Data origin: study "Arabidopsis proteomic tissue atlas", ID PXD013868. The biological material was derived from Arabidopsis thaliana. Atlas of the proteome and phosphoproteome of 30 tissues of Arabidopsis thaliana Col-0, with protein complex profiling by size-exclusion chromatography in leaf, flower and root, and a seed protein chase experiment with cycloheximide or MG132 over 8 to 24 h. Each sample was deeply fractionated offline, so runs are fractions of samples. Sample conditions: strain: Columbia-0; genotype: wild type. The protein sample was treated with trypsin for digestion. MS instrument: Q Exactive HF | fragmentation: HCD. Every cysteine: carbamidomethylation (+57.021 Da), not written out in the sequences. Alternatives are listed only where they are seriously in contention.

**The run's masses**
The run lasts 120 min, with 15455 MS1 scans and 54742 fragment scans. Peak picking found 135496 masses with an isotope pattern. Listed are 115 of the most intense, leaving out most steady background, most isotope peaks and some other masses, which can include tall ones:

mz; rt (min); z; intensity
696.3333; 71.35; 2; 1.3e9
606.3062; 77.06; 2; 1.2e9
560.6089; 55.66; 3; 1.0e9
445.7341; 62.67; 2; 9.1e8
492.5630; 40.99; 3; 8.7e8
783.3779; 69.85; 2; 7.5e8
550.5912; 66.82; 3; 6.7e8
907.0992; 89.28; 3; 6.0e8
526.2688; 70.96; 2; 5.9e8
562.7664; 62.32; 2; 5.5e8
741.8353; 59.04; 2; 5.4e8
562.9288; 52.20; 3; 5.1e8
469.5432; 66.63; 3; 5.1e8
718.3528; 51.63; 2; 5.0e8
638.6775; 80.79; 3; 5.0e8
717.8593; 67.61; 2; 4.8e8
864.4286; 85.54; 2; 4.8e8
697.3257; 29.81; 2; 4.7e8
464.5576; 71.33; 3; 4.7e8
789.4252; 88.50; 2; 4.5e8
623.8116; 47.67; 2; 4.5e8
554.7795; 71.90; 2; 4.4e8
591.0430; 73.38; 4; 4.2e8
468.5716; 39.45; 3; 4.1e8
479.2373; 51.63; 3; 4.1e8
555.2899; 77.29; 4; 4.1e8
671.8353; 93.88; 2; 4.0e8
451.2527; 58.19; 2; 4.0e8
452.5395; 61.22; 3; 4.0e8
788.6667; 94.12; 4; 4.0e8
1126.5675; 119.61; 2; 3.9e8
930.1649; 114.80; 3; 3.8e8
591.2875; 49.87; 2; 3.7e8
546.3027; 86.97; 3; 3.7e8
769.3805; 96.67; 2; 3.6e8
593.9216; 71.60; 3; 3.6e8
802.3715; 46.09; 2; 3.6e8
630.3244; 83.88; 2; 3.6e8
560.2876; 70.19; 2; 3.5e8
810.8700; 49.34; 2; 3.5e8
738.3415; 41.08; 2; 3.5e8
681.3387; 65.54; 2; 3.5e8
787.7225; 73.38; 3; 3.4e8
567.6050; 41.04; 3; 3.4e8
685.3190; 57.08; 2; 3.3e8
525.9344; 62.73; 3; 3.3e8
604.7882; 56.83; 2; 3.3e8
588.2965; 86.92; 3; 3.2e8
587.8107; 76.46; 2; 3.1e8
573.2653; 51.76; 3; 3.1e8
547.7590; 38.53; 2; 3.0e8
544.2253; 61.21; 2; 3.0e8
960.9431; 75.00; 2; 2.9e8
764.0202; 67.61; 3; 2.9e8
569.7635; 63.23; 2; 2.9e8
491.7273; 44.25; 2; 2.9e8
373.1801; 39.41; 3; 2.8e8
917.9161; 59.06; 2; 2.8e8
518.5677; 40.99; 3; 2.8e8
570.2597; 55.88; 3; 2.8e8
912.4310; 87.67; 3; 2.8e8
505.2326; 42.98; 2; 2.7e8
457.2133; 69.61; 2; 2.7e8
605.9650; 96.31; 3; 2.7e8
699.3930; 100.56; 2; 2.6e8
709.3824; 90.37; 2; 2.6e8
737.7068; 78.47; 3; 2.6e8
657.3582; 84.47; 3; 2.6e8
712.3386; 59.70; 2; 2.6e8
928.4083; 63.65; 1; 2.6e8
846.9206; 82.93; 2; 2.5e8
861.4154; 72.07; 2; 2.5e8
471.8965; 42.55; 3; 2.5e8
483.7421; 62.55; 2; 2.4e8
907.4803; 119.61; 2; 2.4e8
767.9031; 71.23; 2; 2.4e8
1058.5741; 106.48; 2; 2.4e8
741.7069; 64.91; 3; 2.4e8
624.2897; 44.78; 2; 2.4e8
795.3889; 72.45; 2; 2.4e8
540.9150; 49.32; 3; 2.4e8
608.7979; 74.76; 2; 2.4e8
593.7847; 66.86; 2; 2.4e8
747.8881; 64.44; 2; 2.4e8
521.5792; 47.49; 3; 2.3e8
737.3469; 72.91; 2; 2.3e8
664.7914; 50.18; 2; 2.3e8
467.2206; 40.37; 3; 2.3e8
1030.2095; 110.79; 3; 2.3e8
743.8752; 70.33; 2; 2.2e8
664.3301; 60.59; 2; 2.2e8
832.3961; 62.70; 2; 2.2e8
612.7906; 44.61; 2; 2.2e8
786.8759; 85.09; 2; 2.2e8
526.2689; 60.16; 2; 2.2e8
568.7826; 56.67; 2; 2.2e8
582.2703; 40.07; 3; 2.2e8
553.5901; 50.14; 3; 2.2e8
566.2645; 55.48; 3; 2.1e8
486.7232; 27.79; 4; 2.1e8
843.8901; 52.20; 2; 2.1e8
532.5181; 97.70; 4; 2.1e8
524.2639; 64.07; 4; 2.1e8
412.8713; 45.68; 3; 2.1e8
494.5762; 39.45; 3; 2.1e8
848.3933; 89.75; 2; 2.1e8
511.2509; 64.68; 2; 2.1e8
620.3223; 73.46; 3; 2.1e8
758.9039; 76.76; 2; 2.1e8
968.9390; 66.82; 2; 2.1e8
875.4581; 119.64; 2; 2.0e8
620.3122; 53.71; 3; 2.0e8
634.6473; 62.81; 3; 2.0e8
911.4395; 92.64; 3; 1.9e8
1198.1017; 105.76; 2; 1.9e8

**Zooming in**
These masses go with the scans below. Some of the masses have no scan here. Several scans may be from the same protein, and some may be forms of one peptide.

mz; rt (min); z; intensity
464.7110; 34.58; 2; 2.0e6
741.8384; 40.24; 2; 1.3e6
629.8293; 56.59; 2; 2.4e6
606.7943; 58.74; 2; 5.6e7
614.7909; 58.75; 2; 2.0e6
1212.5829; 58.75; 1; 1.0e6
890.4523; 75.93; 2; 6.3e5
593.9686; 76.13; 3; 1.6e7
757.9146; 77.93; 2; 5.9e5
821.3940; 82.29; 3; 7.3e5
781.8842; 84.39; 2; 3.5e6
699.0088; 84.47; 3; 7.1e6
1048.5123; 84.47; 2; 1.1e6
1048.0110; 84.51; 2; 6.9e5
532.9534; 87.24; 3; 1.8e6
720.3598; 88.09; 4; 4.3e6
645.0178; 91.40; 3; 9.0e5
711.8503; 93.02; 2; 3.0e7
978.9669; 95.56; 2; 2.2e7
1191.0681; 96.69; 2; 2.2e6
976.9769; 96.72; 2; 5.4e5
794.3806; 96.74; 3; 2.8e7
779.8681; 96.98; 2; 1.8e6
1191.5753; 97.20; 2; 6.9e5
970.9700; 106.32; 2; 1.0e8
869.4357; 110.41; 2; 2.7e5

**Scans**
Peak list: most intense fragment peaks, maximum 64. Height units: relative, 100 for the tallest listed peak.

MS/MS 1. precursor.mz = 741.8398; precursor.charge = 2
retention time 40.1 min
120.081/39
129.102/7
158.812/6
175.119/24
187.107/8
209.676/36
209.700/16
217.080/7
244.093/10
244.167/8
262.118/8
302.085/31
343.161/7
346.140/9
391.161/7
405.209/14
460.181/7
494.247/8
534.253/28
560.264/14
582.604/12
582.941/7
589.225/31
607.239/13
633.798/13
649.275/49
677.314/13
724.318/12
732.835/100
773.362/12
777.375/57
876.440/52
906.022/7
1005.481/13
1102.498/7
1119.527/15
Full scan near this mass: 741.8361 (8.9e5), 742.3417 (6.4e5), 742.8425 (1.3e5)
Fragment ions: 120.081 (imm. F), 175.119 (y1), 217.080 (b2), 244.093 (int(NE)), 262.118 (int(FN)), 343.161 (int(NEV)), 346.140 (b3-18), 391.161 (int(FNE)), 405.209 (y3), 460.181 (b4-18), 494.247 (y8-18^2+), 534.253 (y4), 560.264 (y9^2+), 589.225 (b5-18), 607.239 (b5), 633.798 (y10^2+), 649.275 (y5), 677.314 (y11^2+), 732.835 (precursor-18^2+), 777.375 (y6), 876.440 (y7), 1005.481 (y8), 1102.498 (y9-17), 1119.527 (y9)
Plausible peptides:
1. ESFNEVKDETER: near certain

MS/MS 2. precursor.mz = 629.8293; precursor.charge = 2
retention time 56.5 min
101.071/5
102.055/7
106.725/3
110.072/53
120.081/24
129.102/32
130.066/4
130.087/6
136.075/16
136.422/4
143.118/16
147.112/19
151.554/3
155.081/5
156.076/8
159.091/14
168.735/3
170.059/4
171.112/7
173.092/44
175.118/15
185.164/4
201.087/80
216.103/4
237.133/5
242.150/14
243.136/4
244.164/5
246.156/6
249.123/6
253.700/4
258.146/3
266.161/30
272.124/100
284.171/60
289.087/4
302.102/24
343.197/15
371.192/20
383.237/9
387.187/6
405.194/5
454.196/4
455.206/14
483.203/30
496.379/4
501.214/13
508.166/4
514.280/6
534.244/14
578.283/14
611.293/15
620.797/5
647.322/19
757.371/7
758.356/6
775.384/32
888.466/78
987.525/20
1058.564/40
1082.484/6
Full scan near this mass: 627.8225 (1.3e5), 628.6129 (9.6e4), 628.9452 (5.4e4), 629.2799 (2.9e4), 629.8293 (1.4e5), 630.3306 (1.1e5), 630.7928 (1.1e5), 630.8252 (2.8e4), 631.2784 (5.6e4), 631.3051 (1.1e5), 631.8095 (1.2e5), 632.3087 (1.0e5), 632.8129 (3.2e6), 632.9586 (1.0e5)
Fragment ions: 101.071 (imm. Q), 102.055 (imm. E), 129.102 (y1-18), 130.087 (y1-17), 143.118 (int(AV-28)), 147.112 (y1), 171.112 (int(AV)), 173.092 (a2), 201.087 (b2), 242.150 (int(IQ)), 243.136 (int(IE)), 258.146 (y2-18), 272.124 (b3), 343.197 (a4), 371.192 (b4), 387.187 (y3-18), 405.194 (y3), 534.244 (y4), 647.322 (y5), 757.371 (y6-18), 758.356 (y6-17), 775.384 (y6), 888.466 (y7), 987.525 (y8), 1058.564 (y9)
Plausible peptides:
1. AEAVIQIEEEK: near certain

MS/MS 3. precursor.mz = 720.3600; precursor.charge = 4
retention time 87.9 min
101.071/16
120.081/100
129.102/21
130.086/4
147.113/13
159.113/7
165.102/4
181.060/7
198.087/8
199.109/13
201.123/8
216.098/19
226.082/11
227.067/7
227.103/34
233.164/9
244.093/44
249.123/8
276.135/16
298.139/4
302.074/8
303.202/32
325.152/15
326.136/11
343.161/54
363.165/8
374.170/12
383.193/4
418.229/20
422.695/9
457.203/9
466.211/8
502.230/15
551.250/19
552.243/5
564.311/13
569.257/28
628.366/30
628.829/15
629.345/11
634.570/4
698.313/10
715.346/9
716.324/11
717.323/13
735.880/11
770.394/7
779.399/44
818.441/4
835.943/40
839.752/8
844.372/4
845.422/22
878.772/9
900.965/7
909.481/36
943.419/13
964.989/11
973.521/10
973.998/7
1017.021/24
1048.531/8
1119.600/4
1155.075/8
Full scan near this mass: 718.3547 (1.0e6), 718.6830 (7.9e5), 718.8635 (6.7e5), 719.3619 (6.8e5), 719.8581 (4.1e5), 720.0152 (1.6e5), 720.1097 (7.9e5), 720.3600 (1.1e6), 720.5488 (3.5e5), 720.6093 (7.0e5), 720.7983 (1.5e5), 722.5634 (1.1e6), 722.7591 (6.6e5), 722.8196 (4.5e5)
Fragment ions: 101.071 (a1), 120.081 (imm. F), 129.102 (y1-18), 130.086 (y1-17), 147.113 (y1), 199.109 (int(PE-28)), 201.123 (int(LS)), 216.098 (a2), 226.082 (b2-18), 227.067 (b2-17), 227.103 (int(PE)), 244.093 (b2), 276.135 (int(FQ)), 303.202 (y3), 325.152 (b3-18), 326.136 (b3-17), 343.161 (b3), 363.165 (int(FQS)), 374.170 (int(PEF)), 383.193 (int(PLN(deam)G)), 418.229 (y4), 502.230 (int(PEFQ)), 551.250 (b5-18), 569.257 (b5), 628.366 (y6), 628.829 (y11^2+), 698.313 (b6-18), 715.346 (precursor-18^4+), 716.324 (b6), 717.323 (int(PEFQSQ)), 735.880 (y13^2+), 770.394 (y14-18^2+), 779.399 (y14^2+), 835.943 (y15^2+), 845.422 (y22^3+), 900.965 (y16-17^2+), 909.481 (y16^2+), 964.989 (y17-17^2+), 1017.021 (y18^2+), 1119.600 (y10)
Plausible peptides:
1. QDVPEFQSQFLSVDHFESKPLN(deam)GVK with an M+2 precursor: very likely

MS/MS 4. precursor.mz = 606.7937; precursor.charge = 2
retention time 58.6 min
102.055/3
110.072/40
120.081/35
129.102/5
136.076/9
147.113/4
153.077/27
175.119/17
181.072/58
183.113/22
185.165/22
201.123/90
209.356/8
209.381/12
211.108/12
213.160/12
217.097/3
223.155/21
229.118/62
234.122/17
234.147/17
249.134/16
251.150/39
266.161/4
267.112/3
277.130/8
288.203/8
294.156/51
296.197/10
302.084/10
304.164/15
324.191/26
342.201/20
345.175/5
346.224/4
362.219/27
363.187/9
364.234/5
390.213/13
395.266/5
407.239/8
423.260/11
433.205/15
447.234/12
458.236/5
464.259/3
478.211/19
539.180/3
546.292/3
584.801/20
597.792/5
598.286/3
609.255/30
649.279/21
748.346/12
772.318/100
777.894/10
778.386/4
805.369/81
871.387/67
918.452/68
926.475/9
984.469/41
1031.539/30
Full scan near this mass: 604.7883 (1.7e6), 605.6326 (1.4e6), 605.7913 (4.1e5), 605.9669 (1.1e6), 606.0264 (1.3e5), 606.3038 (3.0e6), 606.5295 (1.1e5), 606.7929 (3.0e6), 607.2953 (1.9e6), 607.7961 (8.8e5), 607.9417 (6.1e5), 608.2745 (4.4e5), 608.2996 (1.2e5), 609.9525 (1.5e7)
Fragment ions: 102.055 (a1), 129.102 (y1-18), 136.076 (imm. Y), 147.113 (y1), 201.123 (a2), 211.108 (b2-18), 229.118 (b2), 234.147 (y2), 324.191 (b3-18), 342.201 (b3), 345.175 (y3-18), 363.187 (y3), 423.260 (b4-18), 478.211 (y4), 539.180 (int(YMDE)), 597.792 (precursor-18^2+), 598.286 (precursor-17^2+), 609.255 (y5), 772.318 (y6), 871.387 (y7), 984.469 (y8)
Plausible peptides:
1. EVIVYMDESK: near certain

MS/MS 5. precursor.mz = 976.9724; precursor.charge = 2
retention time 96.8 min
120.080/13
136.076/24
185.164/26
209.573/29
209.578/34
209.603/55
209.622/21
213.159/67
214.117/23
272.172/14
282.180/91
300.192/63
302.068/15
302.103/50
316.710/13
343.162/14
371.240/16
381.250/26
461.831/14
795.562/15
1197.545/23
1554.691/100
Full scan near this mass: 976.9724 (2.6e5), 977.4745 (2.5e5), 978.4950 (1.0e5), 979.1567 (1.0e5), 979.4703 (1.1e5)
Fragment ions: 120.080 (imm. F), 136.076 (imm. Y), 185.164 (a2), 213.159 (b2), 272.172 (y2), 282.180 (b3-18), 300.192 (b3), 371.240 (y3), 381.250 (b4-18), 1197.545 (y11), 1554.691 (y14)
Plausible peptides:
1. LVSVPEMGYDAFSADVPR: very likely

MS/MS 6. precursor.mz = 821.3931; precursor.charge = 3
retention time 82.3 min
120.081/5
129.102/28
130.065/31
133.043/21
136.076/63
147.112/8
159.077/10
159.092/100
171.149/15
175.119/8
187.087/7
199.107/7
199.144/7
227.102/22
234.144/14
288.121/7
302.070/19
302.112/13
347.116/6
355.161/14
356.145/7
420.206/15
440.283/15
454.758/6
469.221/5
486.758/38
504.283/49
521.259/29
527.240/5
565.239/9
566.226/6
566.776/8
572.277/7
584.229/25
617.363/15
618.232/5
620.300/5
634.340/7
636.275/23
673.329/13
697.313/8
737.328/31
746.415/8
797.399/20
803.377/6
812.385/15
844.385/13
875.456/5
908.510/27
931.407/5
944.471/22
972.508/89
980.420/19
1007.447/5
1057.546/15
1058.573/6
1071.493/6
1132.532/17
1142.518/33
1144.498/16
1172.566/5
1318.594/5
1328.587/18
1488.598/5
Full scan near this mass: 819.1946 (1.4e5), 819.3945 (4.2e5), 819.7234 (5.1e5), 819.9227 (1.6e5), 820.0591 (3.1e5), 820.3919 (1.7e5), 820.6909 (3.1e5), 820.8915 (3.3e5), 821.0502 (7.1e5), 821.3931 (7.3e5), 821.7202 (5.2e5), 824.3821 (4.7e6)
Fragment ions: -
Plausible peptides: unknown

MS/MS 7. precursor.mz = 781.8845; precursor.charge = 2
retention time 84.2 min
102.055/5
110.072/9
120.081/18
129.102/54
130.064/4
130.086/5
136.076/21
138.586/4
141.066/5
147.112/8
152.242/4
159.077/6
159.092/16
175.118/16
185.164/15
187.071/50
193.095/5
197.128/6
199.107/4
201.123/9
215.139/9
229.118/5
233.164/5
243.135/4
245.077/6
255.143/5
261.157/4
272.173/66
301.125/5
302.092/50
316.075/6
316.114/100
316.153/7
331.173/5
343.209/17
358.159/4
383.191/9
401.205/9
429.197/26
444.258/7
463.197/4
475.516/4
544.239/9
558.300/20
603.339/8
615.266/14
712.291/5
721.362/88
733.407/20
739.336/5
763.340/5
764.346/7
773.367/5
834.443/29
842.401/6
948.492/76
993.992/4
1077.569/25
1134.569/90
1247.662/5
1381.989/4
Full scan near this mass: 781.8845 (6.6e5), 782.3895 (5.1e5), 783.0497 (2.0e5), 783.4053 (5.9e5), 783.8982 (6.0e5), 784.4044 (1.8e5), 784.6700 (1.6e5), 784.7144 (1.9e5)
Fragment ions: 102.055 (imm. E), 136.076 (imm. Y), 159.077 (a2), 159.092 (imm. W), 175.118 (y1), 187.071 (b2), 215.139 (int(EI-28)), 243.135 (int(EI)), 245.077 (int(DE)), 255.143 (y2-17), 272.173 (y2), 316.114 (b3), 343.209 (y3), 358.159 (int(DEI)), 401.205 (a4), 429.197 (b4), 444.258 (y4), 544.239 (int(DEIW)), 558.300 (y5), 712.291 (b6-17), 721.362 (y6), 773.367 (precursor-17^2+), 834.443 (y7), 842.401 (b7), 948.492 (y8), 1134.569 (y9), 1247.662 (y10)
Plausible peptides:
1. ADEIWNIYNTAPR: near certain

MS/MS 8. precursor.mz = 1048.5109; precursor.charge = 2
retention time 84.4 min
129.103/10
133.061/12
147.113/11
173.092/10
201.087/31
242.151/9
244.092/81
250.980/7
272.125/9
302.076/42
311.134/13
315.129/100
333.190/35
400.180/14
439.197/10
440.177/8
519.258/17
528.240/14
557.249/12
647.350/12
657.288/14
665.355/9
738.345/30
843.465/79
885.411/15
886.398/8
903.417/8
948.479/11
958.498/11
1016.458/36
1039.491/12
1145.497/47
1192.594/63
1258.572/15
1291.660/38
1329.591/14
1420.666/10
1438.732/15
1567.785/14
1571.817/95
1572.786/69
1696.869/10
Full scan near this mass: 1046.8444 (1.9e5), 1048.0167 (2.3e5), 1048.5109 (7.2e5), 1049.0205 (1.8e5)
Fragment ions: 129.103 (y1-18), 147.113 (y1), 173.092 (a2), 201.087 (b2), 272.125 (b3), 333.190 (y2), 400.180 (b4), 439.197 (b5-18), 440.177 (b5-17), 519.258 (y4), 528.240 (b6), 647.350 (y5), 657.288 (b7), 843.465 (y7), 885.411 (b9-18), 886.398 (b9-17), 903.417 (b9), 958.498 (y8), 1039.491 (precursor-17^2+), 1192.594 (y10), 1291.660 (y11), 1438.732 (y12), 1567.785 (y13)
Plausible peptides:
1. AEAQGAEFVSFDPVKGEWK with an M+1 precursor: near certain

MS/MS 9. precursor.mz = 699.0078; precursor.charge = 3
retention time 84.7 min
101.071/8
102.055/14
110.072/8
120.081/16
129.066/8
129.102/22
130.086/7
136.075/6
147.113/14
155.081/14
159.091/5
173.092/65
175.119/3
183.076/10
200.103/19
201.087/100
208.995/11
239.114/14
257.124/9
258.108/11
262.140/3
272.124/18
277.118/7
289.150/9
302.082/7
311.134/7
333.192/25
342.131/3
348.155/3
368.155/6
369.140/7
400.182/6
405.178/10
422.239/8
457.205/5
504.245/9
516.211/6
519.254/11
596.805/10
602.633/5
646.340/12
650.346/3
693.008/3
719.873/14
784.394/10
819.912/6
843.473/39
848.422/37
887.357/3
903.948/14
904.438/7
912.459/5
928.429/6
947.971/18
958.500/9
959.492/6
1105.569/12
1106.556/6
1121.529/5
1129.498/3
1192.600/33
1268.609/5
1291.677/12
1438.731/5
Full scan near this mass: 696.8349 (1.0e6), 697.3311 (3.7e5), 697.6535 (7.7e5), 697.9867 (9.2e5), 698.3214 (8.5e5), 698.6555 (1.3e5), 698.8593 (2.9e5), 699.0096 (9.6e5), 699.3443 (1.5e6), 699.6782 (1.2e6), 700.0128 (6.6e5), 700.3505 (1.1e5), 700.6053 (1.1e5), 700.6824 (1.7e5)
Fragment ions: 101.071 (imm. Q), 102.055 (imm. E), 120.081 (imm. F), 129.066 (int(GA)), 129.102 (y1-18), 130.086 (y1-17), 147.113 (y1), 159.091 (imm. W), 173.092 (a2), 183.076 (b2-18), 200.103 (int(AQ)), 201.087 (b2), 257.124 (int(AQG)), 258.108 (int(GAE)), 272.124 (b3), 277.118 (int(EF)), 333.192 (y2), 348.155 (int(AEF)), 400.182 (b4), 405.178 (int(GAEF)), 422.239 (y7^2+), 457.205 (b5), 519.254 (y4), 596.805 (y10^2+), 646.340 (y11^2+), 693.008 (precursor-18^3+), 719.873 (y12^2+), 784.394 (y13^2+), 819.912 (y14^2+), 843.473 (y7), 848.422 (y15^2+), 912.459 (y16^2+), 947.971 (y17^2+), 958.500 (y8), 1105.569 (y9), 1192.600 (y10), 1291.677 (y11), 1438.731 (y12)
Plausible peptides:
1. AEAQGAEFVSFDPVKGEWK: near certain

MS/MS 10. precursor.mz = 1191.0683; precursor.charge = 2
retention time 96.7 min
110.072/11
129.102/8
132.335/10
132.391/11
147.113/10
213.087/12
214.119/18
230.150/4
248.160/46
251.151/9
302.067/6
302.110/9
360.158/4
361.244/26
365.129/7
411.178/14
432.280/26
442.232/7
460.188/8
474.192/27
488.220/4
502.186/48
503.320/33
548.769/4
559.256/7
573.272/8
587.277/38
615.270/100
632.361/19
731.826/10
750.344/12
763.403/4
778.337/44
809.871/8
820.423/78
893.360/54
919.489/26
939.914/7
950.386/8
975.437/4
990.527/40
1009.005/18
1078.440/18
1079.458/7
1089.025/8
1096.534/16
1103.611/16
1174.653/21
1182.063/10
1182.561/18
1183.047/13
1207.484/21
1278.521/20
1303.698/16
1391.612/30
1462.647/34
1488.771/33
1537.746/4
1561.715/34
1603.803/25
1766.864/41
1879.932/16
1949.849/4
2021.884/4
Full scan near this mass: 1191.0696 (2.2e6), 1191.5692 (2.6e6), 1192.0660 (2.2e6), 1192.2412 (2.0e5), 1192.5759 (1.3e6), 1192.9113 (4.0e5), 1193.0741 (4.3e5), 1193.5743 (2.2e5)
Fragment ions: 110.072 (imm. H), 129.102 (y1-18), 147.113 (y1), 230.150 (y2-18), 248.160 (y2), 251.151 (int(HL)), 361.244 (y3), 365.129 (b3), 411.178 (int(CHL)), 432.280 (y4), 442.232 (int(QEAL)), 474.192 (a4), 502.186 (b4), 503.320 (y5), 587.277 (a5), 615.270 (b5), 632.361 (y6), 731.826 (b13^2+), 750.344 (a6), 763.403 (y7), 778.337 (b6), 809.871 (b15^2+), 820.423 (y8), 893.360 (b7), 919.489 (y9), 939.914 (b17^2+), 950.386 (b8), 975.437 (b18^2+), 990.527 (y10), 1009.005 (y19^2+), 1078.440 (b9), 1089.025 (y20^2+), 1103.611 (y11), 1174.653 (y12), 1182.063 (precursor-18^2+), 1182.561 (precursor-17^2+), 1207.484 (b10), 1278.521 (b11), 1303.698 (y13), 1391.612 (b12), 1462.647 (b13), 1488.771 (y15), 1561.715 (b14), 1603.803 (y16), 1766.864 (y17), 1879.932 (y18), 1949.849 (b18)
Plausible peptides:
1. GFCHLYDGQEALAVGMEAAITK: near certain

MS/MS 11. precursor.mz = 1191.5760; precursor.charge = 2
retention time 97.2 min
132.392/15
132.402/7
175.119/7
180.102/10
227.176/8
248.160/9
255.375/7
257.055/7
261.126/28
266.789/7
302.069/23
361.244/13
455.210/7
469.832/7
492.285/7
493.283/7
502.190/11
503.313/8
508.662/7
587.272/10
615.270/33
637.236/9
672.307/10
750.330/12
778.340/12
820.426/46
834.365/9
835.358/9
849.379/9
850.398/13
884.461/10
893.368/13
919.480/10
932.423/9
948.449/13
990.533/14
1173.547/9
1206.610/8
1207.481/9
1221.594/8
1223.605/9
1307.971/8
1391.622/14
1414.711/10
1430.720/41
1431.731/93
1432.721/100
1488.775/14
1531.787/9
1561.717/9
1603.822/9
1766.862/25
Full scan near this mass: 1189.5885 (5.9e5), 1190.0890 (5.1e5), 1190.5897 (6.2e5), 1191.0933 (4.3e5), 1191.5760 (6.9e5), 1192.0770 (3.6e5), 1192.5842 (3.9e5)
Fragment ions: 248.160 (y2), 361.244 (y3), 502.190 (b4), 503.313 (y5), 587.272 (a5), 615.270 (b5), 778.340 (b6), 820.426 (y8), 893.368 (b7), 919.480 (y9), 990.533 (y10), 1207.481 (b10), 1391.622 (b12), 1414.711 (y14-17), 1431.731 (y14), 1488.775 (y15), 1561.717 (b14), 1603.822 (y16), 1766.862 (y17)
Plausible peptides:
1. GFCHLYDGQEALAVGMEAAITK with an M+1 precursor: near certain

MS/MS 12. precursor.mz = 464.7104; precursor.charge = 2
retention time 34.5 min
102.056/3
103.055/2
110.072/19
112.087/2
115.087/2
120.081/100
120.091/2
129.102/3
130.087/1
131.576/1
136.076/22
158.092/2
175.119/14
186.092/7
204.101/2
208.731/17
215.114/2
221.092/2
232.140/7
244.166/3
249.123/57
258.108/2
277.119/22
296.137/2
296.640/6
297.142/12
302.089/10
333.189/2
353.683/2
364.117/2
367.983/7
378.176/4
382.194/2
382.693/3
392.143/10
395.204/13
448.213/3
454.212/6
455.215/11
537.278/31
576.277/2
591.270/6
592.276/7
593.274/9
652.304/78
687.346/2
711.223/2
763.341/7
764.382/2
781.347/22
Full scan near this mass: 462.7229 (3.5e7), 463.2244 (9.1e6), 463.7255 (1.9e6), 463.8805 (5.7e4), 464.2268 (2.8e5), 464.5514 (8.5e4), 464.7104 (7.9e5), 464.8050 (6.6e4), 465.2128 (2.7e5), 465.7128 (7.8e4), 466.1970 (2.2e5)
Fragment ions: 102.056 (imm. E), 112.087 (imm. R-17), 120.081 (imm. F), 136.076 (imm. Y), 158.092 (y1-17), 175.119 (y1), 215.114 (y2-17), 221.092 (int(YG)), 232.140 (y2), 249.123 (a2), 258.108 (int(DAA)), 277.119 (b2), 378.176 (y3-17), 392.143 (b3), 395.204 (y3), 537.278 (y5), 652.304 (y6), 763.341 (y7-18), 781.347 (y7)
Plausible peptides:
1. FEDAAYGR: near certain

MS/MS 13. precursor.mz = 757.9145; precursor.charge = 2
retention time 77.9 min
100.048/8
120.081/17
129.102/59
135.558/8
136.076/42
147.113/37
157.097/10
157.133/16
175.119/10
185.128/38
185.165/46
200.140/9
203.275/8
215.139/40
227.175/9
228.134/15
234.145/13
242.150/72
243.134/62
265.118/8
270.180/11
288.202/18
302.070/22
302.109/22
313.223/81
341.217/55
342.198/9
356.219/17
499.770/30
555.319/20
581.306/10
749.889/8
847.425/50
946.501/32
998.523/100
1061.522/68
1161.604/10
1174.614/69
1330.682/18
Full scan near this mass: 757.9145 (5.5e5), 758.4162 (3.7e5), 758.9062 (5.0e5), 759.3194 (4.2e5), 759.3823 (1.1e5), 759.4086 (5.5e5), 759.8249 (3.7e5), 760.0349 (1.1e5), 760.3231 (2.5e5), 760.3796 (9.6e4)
Fragment ions: 129.102 (y1-18), 136.076 (imm. Y), 147.113 (y1), 157.097 (int(GV)), 157.133 (a2), 185.128 (b2), 228.134 (int(AGV)), 234.145 (y2), 242.150 (b3), 270.180 (int(GVL)), 313.223 (a4), 341.217 (b4), 555.319 (y5), 847.425 (y7), 946.501 (y8), 1061.522 (y9), 1174.614 (y10), 1330.682 (y12)
Plausible peptides:
1. LAGVLDVYEAHLSK: near certain

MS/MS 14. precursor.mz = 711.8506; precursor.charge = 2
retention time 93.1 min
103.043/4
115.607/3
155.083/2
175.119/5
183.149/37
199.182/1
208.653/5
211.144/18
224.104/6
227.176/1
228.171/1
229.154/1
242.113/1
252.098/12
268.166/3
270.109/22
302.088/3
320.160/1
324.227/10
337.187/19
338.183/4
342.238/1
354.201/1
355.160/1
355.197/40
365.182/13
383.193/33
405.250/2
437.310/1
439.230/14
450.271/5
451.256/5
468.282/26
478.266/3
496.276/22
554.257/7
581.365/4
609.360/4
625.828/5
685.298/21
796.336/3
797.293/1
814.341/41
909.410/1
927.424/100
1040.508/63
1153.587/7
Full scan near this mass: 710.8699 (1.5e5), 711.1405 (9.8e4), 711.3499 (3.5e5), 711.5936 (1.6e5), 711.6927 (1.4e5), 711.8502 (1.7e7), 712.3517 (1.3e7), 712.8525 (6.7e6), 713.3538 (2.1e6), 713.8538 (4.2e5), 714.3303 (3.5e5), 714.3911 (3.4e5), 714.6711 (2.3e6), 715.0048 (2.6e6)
Fragment ions: 155.083 (int(GP)), 175.119 (y1), 183.149 (int(PI-28)), 199.182 (int(II-28)), 211.144 (int(PI)), 227.176 (int(II)), 242.113 (a3), 252.098 (b3-18), 268.166 (int(GPI)), 270.109 (b3), 324.227 (int(PII)), 338.183 (y2), 355.197 (a4), 365.182 (b4-18), 383.193 (b4), 437.310 (int(PIIL)), 439.230 (y3), 468.282 (a5), 478.266 (b5-18), 496.276 (b5), 554.257 (y4), 581.365 (a6), 609.360 (b6), 625.828 (y10^2+), 685.298 (y5), 796.336 (y6-18), 814.341 (y6), 909.410 (y7-18), 927.424 (y7), 1040.508 (y8), 1153.587 (y9)
Plausible peptides:
1. N(deam)GPIILEMDTYR: near certain

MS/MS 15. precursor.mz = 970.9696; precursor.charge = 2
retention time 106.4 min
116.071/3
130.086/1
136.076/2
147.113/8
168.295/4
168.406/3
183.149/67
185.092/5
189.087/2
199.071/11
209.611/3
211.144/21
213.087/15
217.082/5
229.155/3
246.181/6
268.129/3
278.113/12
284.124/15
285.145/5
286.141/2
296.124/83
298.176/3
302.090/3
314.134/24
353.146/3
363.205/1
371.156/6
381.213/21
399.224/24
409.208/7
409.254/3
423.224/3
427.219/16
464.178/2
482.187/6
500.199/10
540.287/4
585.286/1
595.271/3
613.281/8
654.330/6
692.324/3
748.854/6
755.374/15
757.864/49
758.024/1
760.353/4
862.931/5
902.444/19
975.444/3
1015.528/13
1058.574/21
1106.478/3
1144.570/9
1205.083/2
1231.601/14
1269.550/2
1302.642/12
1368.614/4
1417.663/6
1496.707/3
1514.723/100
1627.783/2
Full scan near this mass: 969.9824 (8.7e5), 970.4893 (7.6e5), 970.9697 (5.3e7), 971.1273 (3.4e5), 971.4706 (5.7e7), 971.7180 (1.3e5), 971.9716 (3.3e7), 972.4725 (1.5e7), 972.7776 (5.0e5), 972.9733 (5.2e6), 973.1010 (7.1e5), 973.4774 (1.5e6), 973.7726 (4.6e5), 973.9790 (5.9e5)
Fragment ions: 130.086 (y1-17), 136.076 (imm. Y), 147.113 (y1), 183.149 (int(PI-28)), 185.092 (int(SP)), 189.087 (a2), 199.071 (b2-18), 211.144 (int(PI)), 213.087 (int(PD)), 217.082 (b2), 229.155 (y2-17), 246.181 (y2), 284.124 (int(PDA)), 286.141 (a3), 296.124 (b3-18), 298.176 (int(SPI)), 314.134 (b3), 371.156 (int(PDAS)), 399.224 (a4), 409.208 (b4-18), 423.224 (int(PIPD)), 427.219 (b4), 500.199 (int(PDASE)), 540.287 (y4), 613.281 (int(PDASEL)), 654.330 (y5), 692.324 (b7-18), 748.854 (y13-18^2+), 755.374 (y6), 757.864 (y13^2+), 862.931 (y15^2+), 902.444 (y7), 1015.528 (y8), 1144.570 (y9), 1231.601 (y10), 1302.642 (y11), 1417.663 (y12), 1496.707 (y13-18), 1514.723 (y13)
Plausible peptides:
1. ESPIPDASELFTNMYVK: near certain

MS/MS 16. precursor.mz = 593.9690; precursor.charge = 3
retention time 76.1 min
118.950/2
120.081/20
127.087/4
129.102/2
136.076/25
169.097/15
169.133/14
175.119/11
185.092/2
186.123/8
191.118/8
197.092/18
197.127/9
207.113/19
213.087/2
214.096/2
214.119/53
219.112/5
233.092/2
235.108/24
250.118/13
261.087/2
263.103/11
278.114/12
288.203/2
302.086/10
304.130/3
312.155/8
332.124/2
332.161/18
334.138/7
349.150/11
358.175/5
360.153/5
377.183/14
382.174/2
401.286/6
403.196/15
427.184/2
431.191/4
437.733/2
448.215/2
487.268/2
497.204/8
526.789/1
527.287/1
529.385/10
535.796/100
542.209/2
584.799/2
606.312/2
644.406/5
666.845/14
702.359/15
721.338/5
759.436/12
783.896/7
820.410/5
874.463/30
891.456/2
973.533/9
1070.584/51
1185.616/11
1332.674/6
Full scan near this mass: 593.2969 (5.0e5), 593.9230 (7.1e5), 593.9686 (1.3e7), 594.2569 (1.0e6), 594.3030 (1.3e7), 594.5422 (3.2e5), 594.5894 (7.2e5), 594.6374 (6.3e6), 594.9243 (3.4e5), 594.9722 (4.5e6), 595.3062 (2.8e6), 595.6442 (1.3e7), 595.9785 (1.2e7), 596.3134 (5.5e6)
Fragment ions: 120.081 (imm. F), 136.076 (imm. Y), 169.133 (int(PV-28)), 175.119 (y1), 185.092 (int(DP-28)), 186.123 (a2), 191.118 (int(AF-28)), 197.092 (b2-17), 197.127 (int(PV)), 207.113 (int(YA-28)), 213.087 (int(DP)), 214.119 (b2), 219.112 (int(AF)), 235.108 (int(YA)), 250.118 (int(NY-28)), 263.103 (int(FD)), 278.114 (int(NY)), 288.203 (y2), 312.155 (int(DPV)), 334.138 (int(AFD)), 349.150 (int(NYA)), 360.153 (b3-17), 377.183 (b3), 382.174 (int(YAF)), 401.286 (y3), 427.184 (int(DPVD)), 431.191 (b4-17), 437.733 (y7^2+), 448.215 (b4), 487.268 (y8^2+), 497.204 (int(YAFD)), 526.789 (y9-18^2+), 527.287 (y9-17^2+), 529.385 (y4), 535.796 (y9^2+), 542.209 (int(PVDDD)), 584.799 (y10-17^2+), 644.406 (y5), 666.845 (y11^2+), 702.359 (y12^2+), 759.436 (y6), 783.896 (y13^2+), 874.463 (y7), 973.533 (y8), 1070.584 (y9), 1185.616 (y10), 1332.674 (y11)
Plausible peptides:
1. VNYAFDPVDDDKIIR: near certain

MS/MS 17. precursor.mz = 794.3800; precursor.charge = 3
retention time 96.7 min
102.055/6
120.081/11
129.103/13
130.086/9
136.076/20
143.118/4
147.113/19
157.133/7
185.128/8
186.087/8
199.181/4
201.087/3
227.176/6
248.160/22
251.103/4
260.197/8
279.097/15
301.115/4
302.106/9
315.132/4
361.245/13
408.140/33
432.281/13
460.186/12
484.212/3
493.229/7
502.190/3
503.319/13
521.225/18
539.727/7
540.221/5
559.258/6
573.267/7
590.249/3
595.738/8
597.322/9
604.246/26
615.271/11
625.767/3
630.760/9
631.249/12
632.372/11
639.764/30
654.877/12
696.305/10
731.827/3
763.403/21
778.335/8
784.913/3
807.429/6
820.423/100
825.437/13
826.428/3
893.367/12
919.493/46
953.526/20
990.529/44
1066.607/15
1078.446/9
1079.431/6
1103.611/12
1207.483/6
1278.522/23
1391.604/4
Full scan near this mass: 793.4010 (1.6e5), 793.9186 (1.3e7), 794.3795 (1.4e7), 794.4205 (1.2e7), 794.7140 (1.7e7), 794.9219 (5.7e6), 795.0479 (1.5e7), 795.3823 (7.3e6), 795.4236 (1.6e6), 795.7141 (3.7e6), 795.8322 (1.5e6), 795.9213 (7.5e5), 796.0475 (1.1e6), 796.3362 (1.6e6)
The same neutral mass as scan 10, at another charge and at about the same time. Shared peaks include that scan's y3, y4, y5, y7, y8, y9, y10 and y11.
Fragment ions: 102.055 (imm. E), 120.081 (imm. F), 129.103 (y1-18), 130.086 (y1-17), 136.076 (imm. Y), 147.113 (y1), 157.133 (int(AL-28)), 185.128 (int(AL)), 186.087 (int(GQ)), 201.087 (int(EA)), 248.160 (y2), 301.115 (int(DGQ)), 315.132 (int(GQE)), 361.245 (y3), 432.281 (y4), 502.190 (b4), 503.319 (y5), 539.727 (b9^2+), 595.738 (b10-17^2+), 604.246 (b10^2+), 615.271 (b5), 630.760 (b11-18^2+), 631.249 (b11-17^2+), 639.764 (b11^2+), 696.305 (b12^2+), 731.827 (b13^2+), 763.403 (y7), 778.335 (b6), 820.423 (y8), 893.367 (b7), 919.493 (y9), 990.529 (y10), 1078.446 (b9), 1103.611 (y11), 1207.483 (b10), 1278.522 (b11), 1391.604 (b12)
Plausible peptides:
1. GFCHLYDGQEALAVGMEAAITK: near certain
Probably mixed in: YDEIIKEVSSYLK, 2+, precursor 793.92. Ions: 260.197 (y2), 279.097 (b2), 408.140 (b3), 521.225 (b4), 597.322 (y5), 825.437 (y7), 953.526 (y8)

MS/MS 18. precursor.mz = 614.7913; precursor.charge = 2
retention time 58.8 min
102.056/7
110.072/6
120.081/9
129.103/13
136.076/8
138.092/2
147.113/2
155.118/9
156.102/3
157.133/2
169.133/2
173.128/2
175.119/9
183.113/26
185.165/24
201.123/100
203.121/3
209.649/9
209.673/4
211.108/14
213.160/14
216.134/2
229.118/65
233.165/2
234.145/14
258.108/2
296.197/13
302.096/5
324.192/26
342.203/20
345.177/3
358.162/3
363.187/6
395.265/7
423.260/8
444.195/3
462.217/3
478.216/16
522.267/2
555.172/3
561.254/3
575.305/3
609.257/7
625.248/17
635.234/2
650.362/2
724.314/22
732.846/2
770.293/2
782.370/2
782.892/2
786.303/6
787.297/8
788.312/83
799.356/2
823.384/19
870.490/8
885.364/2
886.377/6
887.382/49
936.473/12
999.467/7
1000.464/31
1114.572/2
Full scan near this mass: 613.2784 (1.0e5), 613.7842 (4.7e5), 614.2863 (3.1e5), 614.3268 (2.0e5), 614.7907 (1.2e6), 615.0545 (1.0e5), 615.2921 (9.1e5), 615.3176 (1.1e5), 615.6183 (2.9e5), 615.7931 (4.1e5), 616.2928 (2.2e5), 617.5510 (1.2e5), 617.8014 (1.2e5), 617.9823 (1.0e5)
Compared with scan 4, the neutral mass is about 16.00 Da heavier. Shared peaks include that scan's b2, b3, y1, y2, y3 and y4. Moved by the same mass: that scan's y5 to 625.248, y6 to 788.312, y7 to 887.382, y8 to 1000.464.
Fragment ions: 102.056 (a1), 129.103 (y1-18), 136.076 (imm. Y), 147.113 (y1), 185.165 (int(VI-28)), 201.123 (a2), 211.108 (b2-18), 213.160 (int(VI)), 216.134 (y2-18), 229.118 (b2), 234.145 (y2), 324.192 (b3-18), 342.203 (b3), 345.177 (y3-18), 363.187 (y3), 423.260 (b4-18), 444.195 (y7^2+), 478.216 (y4), 555.172 (int(YM(ox)DE)), 561.254 (y5-64), 625.248 (y5), 724.314 (y6-64), 788.312 (y6), 823.384 (y7-64), 887.382 (y7), 1000.464 (y8)
Plausible peptides:
1. EVIVYM(ox)DESK: near certain

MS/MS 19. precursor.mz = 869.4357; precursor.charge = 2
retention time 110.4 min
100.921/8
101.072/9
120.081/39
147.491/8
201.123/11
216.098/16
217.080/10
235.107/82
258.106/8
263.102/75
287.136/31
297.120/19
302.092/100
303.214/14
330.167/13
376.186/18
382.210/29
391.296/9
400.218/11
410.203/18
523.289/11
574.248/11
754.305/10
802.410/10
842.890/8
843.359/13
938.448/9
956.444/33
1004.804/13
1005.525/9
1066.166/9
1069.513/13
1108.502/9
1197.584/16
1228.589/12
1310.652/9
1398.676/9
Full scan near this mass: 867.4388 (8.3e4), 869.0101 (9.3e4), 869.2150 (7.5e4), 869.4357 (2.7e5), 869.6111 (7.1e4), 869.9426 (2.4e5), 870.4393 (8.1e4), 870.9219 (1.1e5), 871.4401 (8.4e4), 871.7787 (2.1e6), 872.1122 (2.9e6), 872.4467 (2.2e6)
Fragment ions: 101.072 (imm. Q), 120.081 (imm. F), 258.106 (b2), 287.136 (a3), 297.120 (b3-18), 410.203 (b4-18), 523.289 (b5-18), 843.359 (y7), 956.444 (y8), 1005.525 (y9-64), 1069.513 (y9), 1197.584 (y10), 1310.652 (y11)
Plausible peptides:
1. EQGLLQILTEM(ox)DGFK: very likely

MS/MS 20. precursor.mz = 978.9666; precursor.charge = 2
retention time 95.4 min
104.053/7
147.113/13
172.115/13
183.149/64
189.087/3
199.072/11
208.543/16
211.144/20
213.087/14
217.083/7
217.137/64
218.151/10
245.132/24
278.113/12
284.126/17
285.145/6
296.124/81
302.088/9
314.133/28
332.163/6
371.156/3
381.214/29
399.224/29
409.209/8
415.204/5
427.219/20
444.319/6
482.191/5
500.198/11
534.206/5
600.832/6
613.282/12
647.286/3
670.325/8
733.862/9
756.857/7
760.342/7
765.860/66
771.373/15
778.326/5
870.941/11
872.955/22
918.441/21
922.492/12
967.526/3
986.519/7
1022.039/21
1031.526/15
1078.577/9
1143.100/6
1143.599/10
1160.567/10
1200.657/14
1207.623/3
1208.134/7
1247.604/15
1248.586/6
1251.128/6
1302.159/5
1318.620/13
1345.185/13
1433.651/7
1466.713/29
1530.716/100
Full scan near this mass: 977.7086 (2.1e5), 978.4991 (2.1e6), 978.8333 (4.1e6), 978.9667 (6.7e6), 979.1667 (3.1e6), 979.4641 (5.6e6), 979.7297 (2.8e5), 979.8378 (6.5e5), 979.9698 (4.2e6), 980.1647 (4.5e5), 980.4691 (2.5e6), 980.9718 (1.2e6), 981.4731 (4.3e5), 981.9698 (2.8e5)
Compared with scan 15, the neutral mass is about 15.99 Da heavier. Recurring here: scan 15's b2, b3, b4 and y1. Shifted by that mass: scan 15's y5 to 670.325, y6 to 771.373, y7 to 918.441, y8 to 1031.526, y9 to 1160.567.
Fragment ions: 104.053 (imm. M), 147.113 (y1), 183.149 (int(PI-28)), 189.087 (a2), 199.072 (b2-18), 211.144 (int(PI)), 213.087 (int(PD)), 217.083 (b2), 284.126 (int(PDA)), 296.124 (b3-18), 314.133 (b3), 371.156 (int(PDAS)), 399.224 (a4), 409.209 (b4-18), 427.219 (b4), 500.198 (int(PDASE)), 613.282 (int(PDASEL)), 670.325 (y5), 733.862 (y13-64^2+), 756.857 (y13-18^2+), 765.860 (y13^2+), 771.373 (y6), 870.941 (y15^2+), 918.441 (y7), 967.526 (y8-64), 1031.526 (y8), 1160.567 (y9), 1247.604 (y10), 1318.620 (y11), 1433.651 (y12), 1466.713 (y13-64), 1530.716 (y13)
Plausible peptides:
1. ESPIPDASELFTNM(ox)YVK: near certain

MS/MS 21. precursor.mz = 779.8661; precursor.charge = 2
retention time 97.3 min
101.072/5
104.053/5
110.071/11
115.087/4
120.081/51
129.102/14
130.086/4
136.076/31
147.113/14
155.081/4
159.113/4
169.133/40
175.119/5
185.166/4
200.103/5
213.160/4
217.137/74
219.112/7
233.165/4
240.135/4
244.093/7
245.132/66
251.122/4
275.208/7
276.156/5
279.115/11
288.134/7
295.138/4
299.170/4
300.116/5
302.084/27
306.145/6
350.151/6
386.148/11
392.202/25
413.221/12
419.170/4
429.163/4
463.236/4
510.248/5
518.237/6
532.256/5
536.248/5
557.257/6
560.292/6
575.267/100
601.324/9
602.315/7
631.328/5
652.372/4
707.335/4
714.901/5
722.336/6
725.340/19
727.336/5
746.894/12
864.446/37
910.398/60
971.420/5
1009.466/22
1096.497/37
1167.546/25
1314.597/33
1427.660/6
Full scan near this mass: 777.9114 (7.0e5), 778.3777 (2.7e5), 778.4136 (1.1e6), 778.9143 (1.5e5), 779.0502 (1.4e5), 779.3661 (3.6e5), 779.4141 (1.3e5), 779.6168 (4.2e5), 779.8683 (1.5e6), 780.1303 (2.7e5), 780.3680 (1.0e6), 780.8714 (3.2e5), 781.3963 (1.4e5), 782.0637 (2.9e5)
Fragment ions: 104.053 (imm. M), 120.081 (imm. F), 129.102 (y1-18), 130.086 (y1-17), 147.113 (y1), 217.137 (a2), 219.112 (int(FA)), 245.132 (b2), 251.122 (int(MF-28)), 276.156 (y2), 279.115 (int(MF)), 288.134 (int(FAS-18)), 300.116 (int(PSD)), 306.145 (int(FAS)), 350.151 (int(MFA)), 392.202 (b3), 429.163 (int(PSDE)), 463.236 (b4), 532.256 (b5-18), 557.257 (y5-18), 575.267 (y5), 631.328 (b6-18), 722.336 (y6), 910.398 (y8), 1009.466 (y9), 1096.497 (y10), 1167.546 (y11), 1314.597 (y12)
Plausible peptides:
1. IMFASVMGFPSDEK: near certain

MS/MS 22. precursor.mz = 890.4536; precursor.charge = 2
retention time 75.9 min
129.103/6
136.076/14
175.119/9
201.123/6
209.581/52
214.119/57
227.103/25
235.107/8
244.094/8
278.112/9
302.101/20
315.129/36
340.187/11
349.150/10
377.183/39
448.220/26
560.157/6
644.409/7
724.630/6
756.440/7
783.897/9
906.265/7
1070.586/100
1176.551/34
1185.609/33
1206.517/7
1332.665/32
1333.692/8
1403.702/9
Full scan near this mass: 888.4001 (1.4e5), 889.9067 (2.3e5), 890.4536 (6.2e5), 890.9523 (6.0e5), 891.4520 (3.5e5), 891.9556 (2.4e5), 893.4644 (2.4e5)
The same neutral mass as scan 16, in a different charge state and at about the same time. Shared peaks include scan 16's b2, b3, b4, y1, y5, y9, y10 and y13^2+.
Fragment ions: 136.076 (imm. Y), 175.119 (y1), 214.119 (b2), 235.107 (int(YA)), 278.112 (int(NY)), 349.150 (int(NYA)), 377.183 (b3), 448.220 (b4), 644.409 (y5), 783.897 (y13^2+), 1070.586 (y9), 1185.609 (y10)
Plausible peptides:
1. VNYAFDPVDDDKIIR: near certain

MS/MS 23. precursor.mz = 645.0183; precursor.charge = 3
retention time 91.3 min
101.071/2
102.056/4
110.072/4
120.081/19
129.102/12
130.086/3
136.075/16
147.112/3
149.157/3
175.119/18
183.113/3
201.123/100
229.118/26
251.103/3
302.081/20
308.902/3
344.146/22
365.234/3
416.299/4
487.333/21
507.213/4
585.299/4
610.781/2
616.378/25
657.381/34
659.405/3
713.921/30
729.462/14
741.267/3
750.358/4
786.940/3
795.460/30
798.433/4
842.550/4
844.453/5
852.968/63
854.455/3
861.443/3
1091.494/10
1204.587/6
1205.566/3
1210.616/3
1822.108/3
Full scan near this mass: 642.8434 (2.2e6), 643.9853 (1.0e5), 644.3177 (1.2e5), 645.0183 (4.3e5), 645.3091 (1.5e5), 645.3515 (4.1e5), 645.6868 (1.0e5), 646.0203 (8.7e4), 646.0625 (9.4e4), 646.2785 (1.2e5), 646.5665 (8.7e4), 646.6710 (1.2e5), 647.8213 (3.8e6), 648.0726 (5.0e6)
Fragment ions: 102.056 (imm. E), 136.075 (imm. Y), 175.119 (y1), 201.123 (a2), 229.118 (b2), 344.146 (b3), 365.234 (y6^2+), 416.299 (y3), 487.333 (y4), 507.213 (b4), 616.378 (y5), 657.381 (y11^2+), 713.921 (y12^2+), 729.462 (y6), 786.940 (y13-17^2+), 795.460 (y13^2+), 842.550 (y7), 844.453 (y14-17^2+), 852.968 (y14^2+), 1091.494 (b9), 1204.587 (b10)
Plausible peptides:
1. DLDYIGREELLEALKR: near certain

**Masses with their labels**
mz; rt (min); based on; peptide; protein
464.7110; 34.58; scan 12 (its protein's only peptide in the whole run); FEDAAYGR; FTCD-L (rests on one peptide)
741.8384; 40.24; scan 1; ESFNEVKDETER; THO7B
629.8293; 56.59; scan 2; AEAVIQIEEEK; FTSHI4
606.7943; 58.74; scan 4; EVIVYMDESK; NUP98A
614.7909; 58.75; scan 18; EVIVYM(ox)DESK; NUP98A
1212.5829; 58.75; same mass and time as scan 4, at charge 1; EVIVYMDESK; NUP98A
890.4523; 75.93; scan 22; VNYAFDPVDDDKIIR; THO7B
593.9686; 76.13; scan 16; VNYAFDPVDDDKIIR; THO7B
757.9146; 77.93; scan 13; LAGVLDVYEAHLSK; GSTF9
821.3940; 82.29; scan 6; unknown; -
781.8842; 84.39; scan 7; ADEIWNIYNTAPR; FTSHI4
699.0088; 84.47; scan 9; AEAQGAEFVSFDPVKGEWK; NUP98A
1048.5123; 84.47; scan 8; AEAQGAEFVSFDPVKGEWK with an M+1 precursor; NUP98A
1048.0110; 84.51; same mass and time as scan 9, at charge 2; AEAQGAEFVSFDPVKGEWK; NUP98A
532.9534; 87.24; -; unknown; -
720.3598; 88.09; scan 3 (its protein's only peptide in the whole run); QDVPEFQSQFLSVDHFESKPLN(deam)GVK with an M+2 precursor; GATA (rests on one peptide)
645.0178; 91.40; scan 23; DLDYIGREELLEALKR; FTSHI4
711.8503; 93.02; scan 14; N(deam)GPIILEMDTYR; IAR4
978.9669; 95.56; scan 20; ESPIPDASELFTNM(ox)YVK; IAR4
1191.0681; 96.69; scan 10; GFCHLYDGQEALAVGMEAAITK; IAR4
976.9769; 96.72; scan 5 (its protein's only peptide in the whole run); LVSVPEMGYDAFSADVPR; LACS2 (rests on one peptide)
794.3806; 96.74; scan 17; GFCHLYDGQEALAVGMEAAITK; IAR4
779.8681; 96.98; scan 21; IMFASVMGFPSDEK; GSTF9
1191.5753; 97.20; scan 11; GFCHLYDGQEALAVGMEAAITK with an M+1 precursor; IAR4
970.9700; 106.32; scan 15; ESPIPDASELFTNMYVK; IAR4
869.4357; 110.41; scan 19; EQGLLQILTEM(ox)DGFK; FTSHI4

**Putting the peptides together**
- Scans 1, 16 and 22: 2 peptides of THO complex subunit 7B (THO7B, Q9M8T6). These scans cover residues 19-33 and 106-117 of its 236 residues.
- Scans 2, 7, 19 and 23: 4 peptides of Probable inactive ATP-dependent zinc metalloprotease FTSHI 4, chloroplastic (FTSHI4, F4KF14). These scans cover residues 437-451, 546-561, 745-757 and 833-843 of its 855 residues.
- Scans 4, 8, 9 and 18: 2 peptides of Nuclear pore complex protein NUP98A (NUP98A, Q8RY25). These scans cover residues 947-956 and 1003-1021 of its 1041 residues.
- Scans 10, 11, 14, 15, 17 and 20: 3 peptides of Pyruvate dehydrogenase E1 component subunit alpha-2, mitochondrial (IAR4, Q8H1Y0). These scans cover residues 91-112, 280-291 and 358-374 of its 393 residues.
- Scans 13 and 21: 2 peptides of Glutathione S-transferase F9 (GSTF9, O80852). These scans cover residues 117-130 and 139-152 of its 215 residues.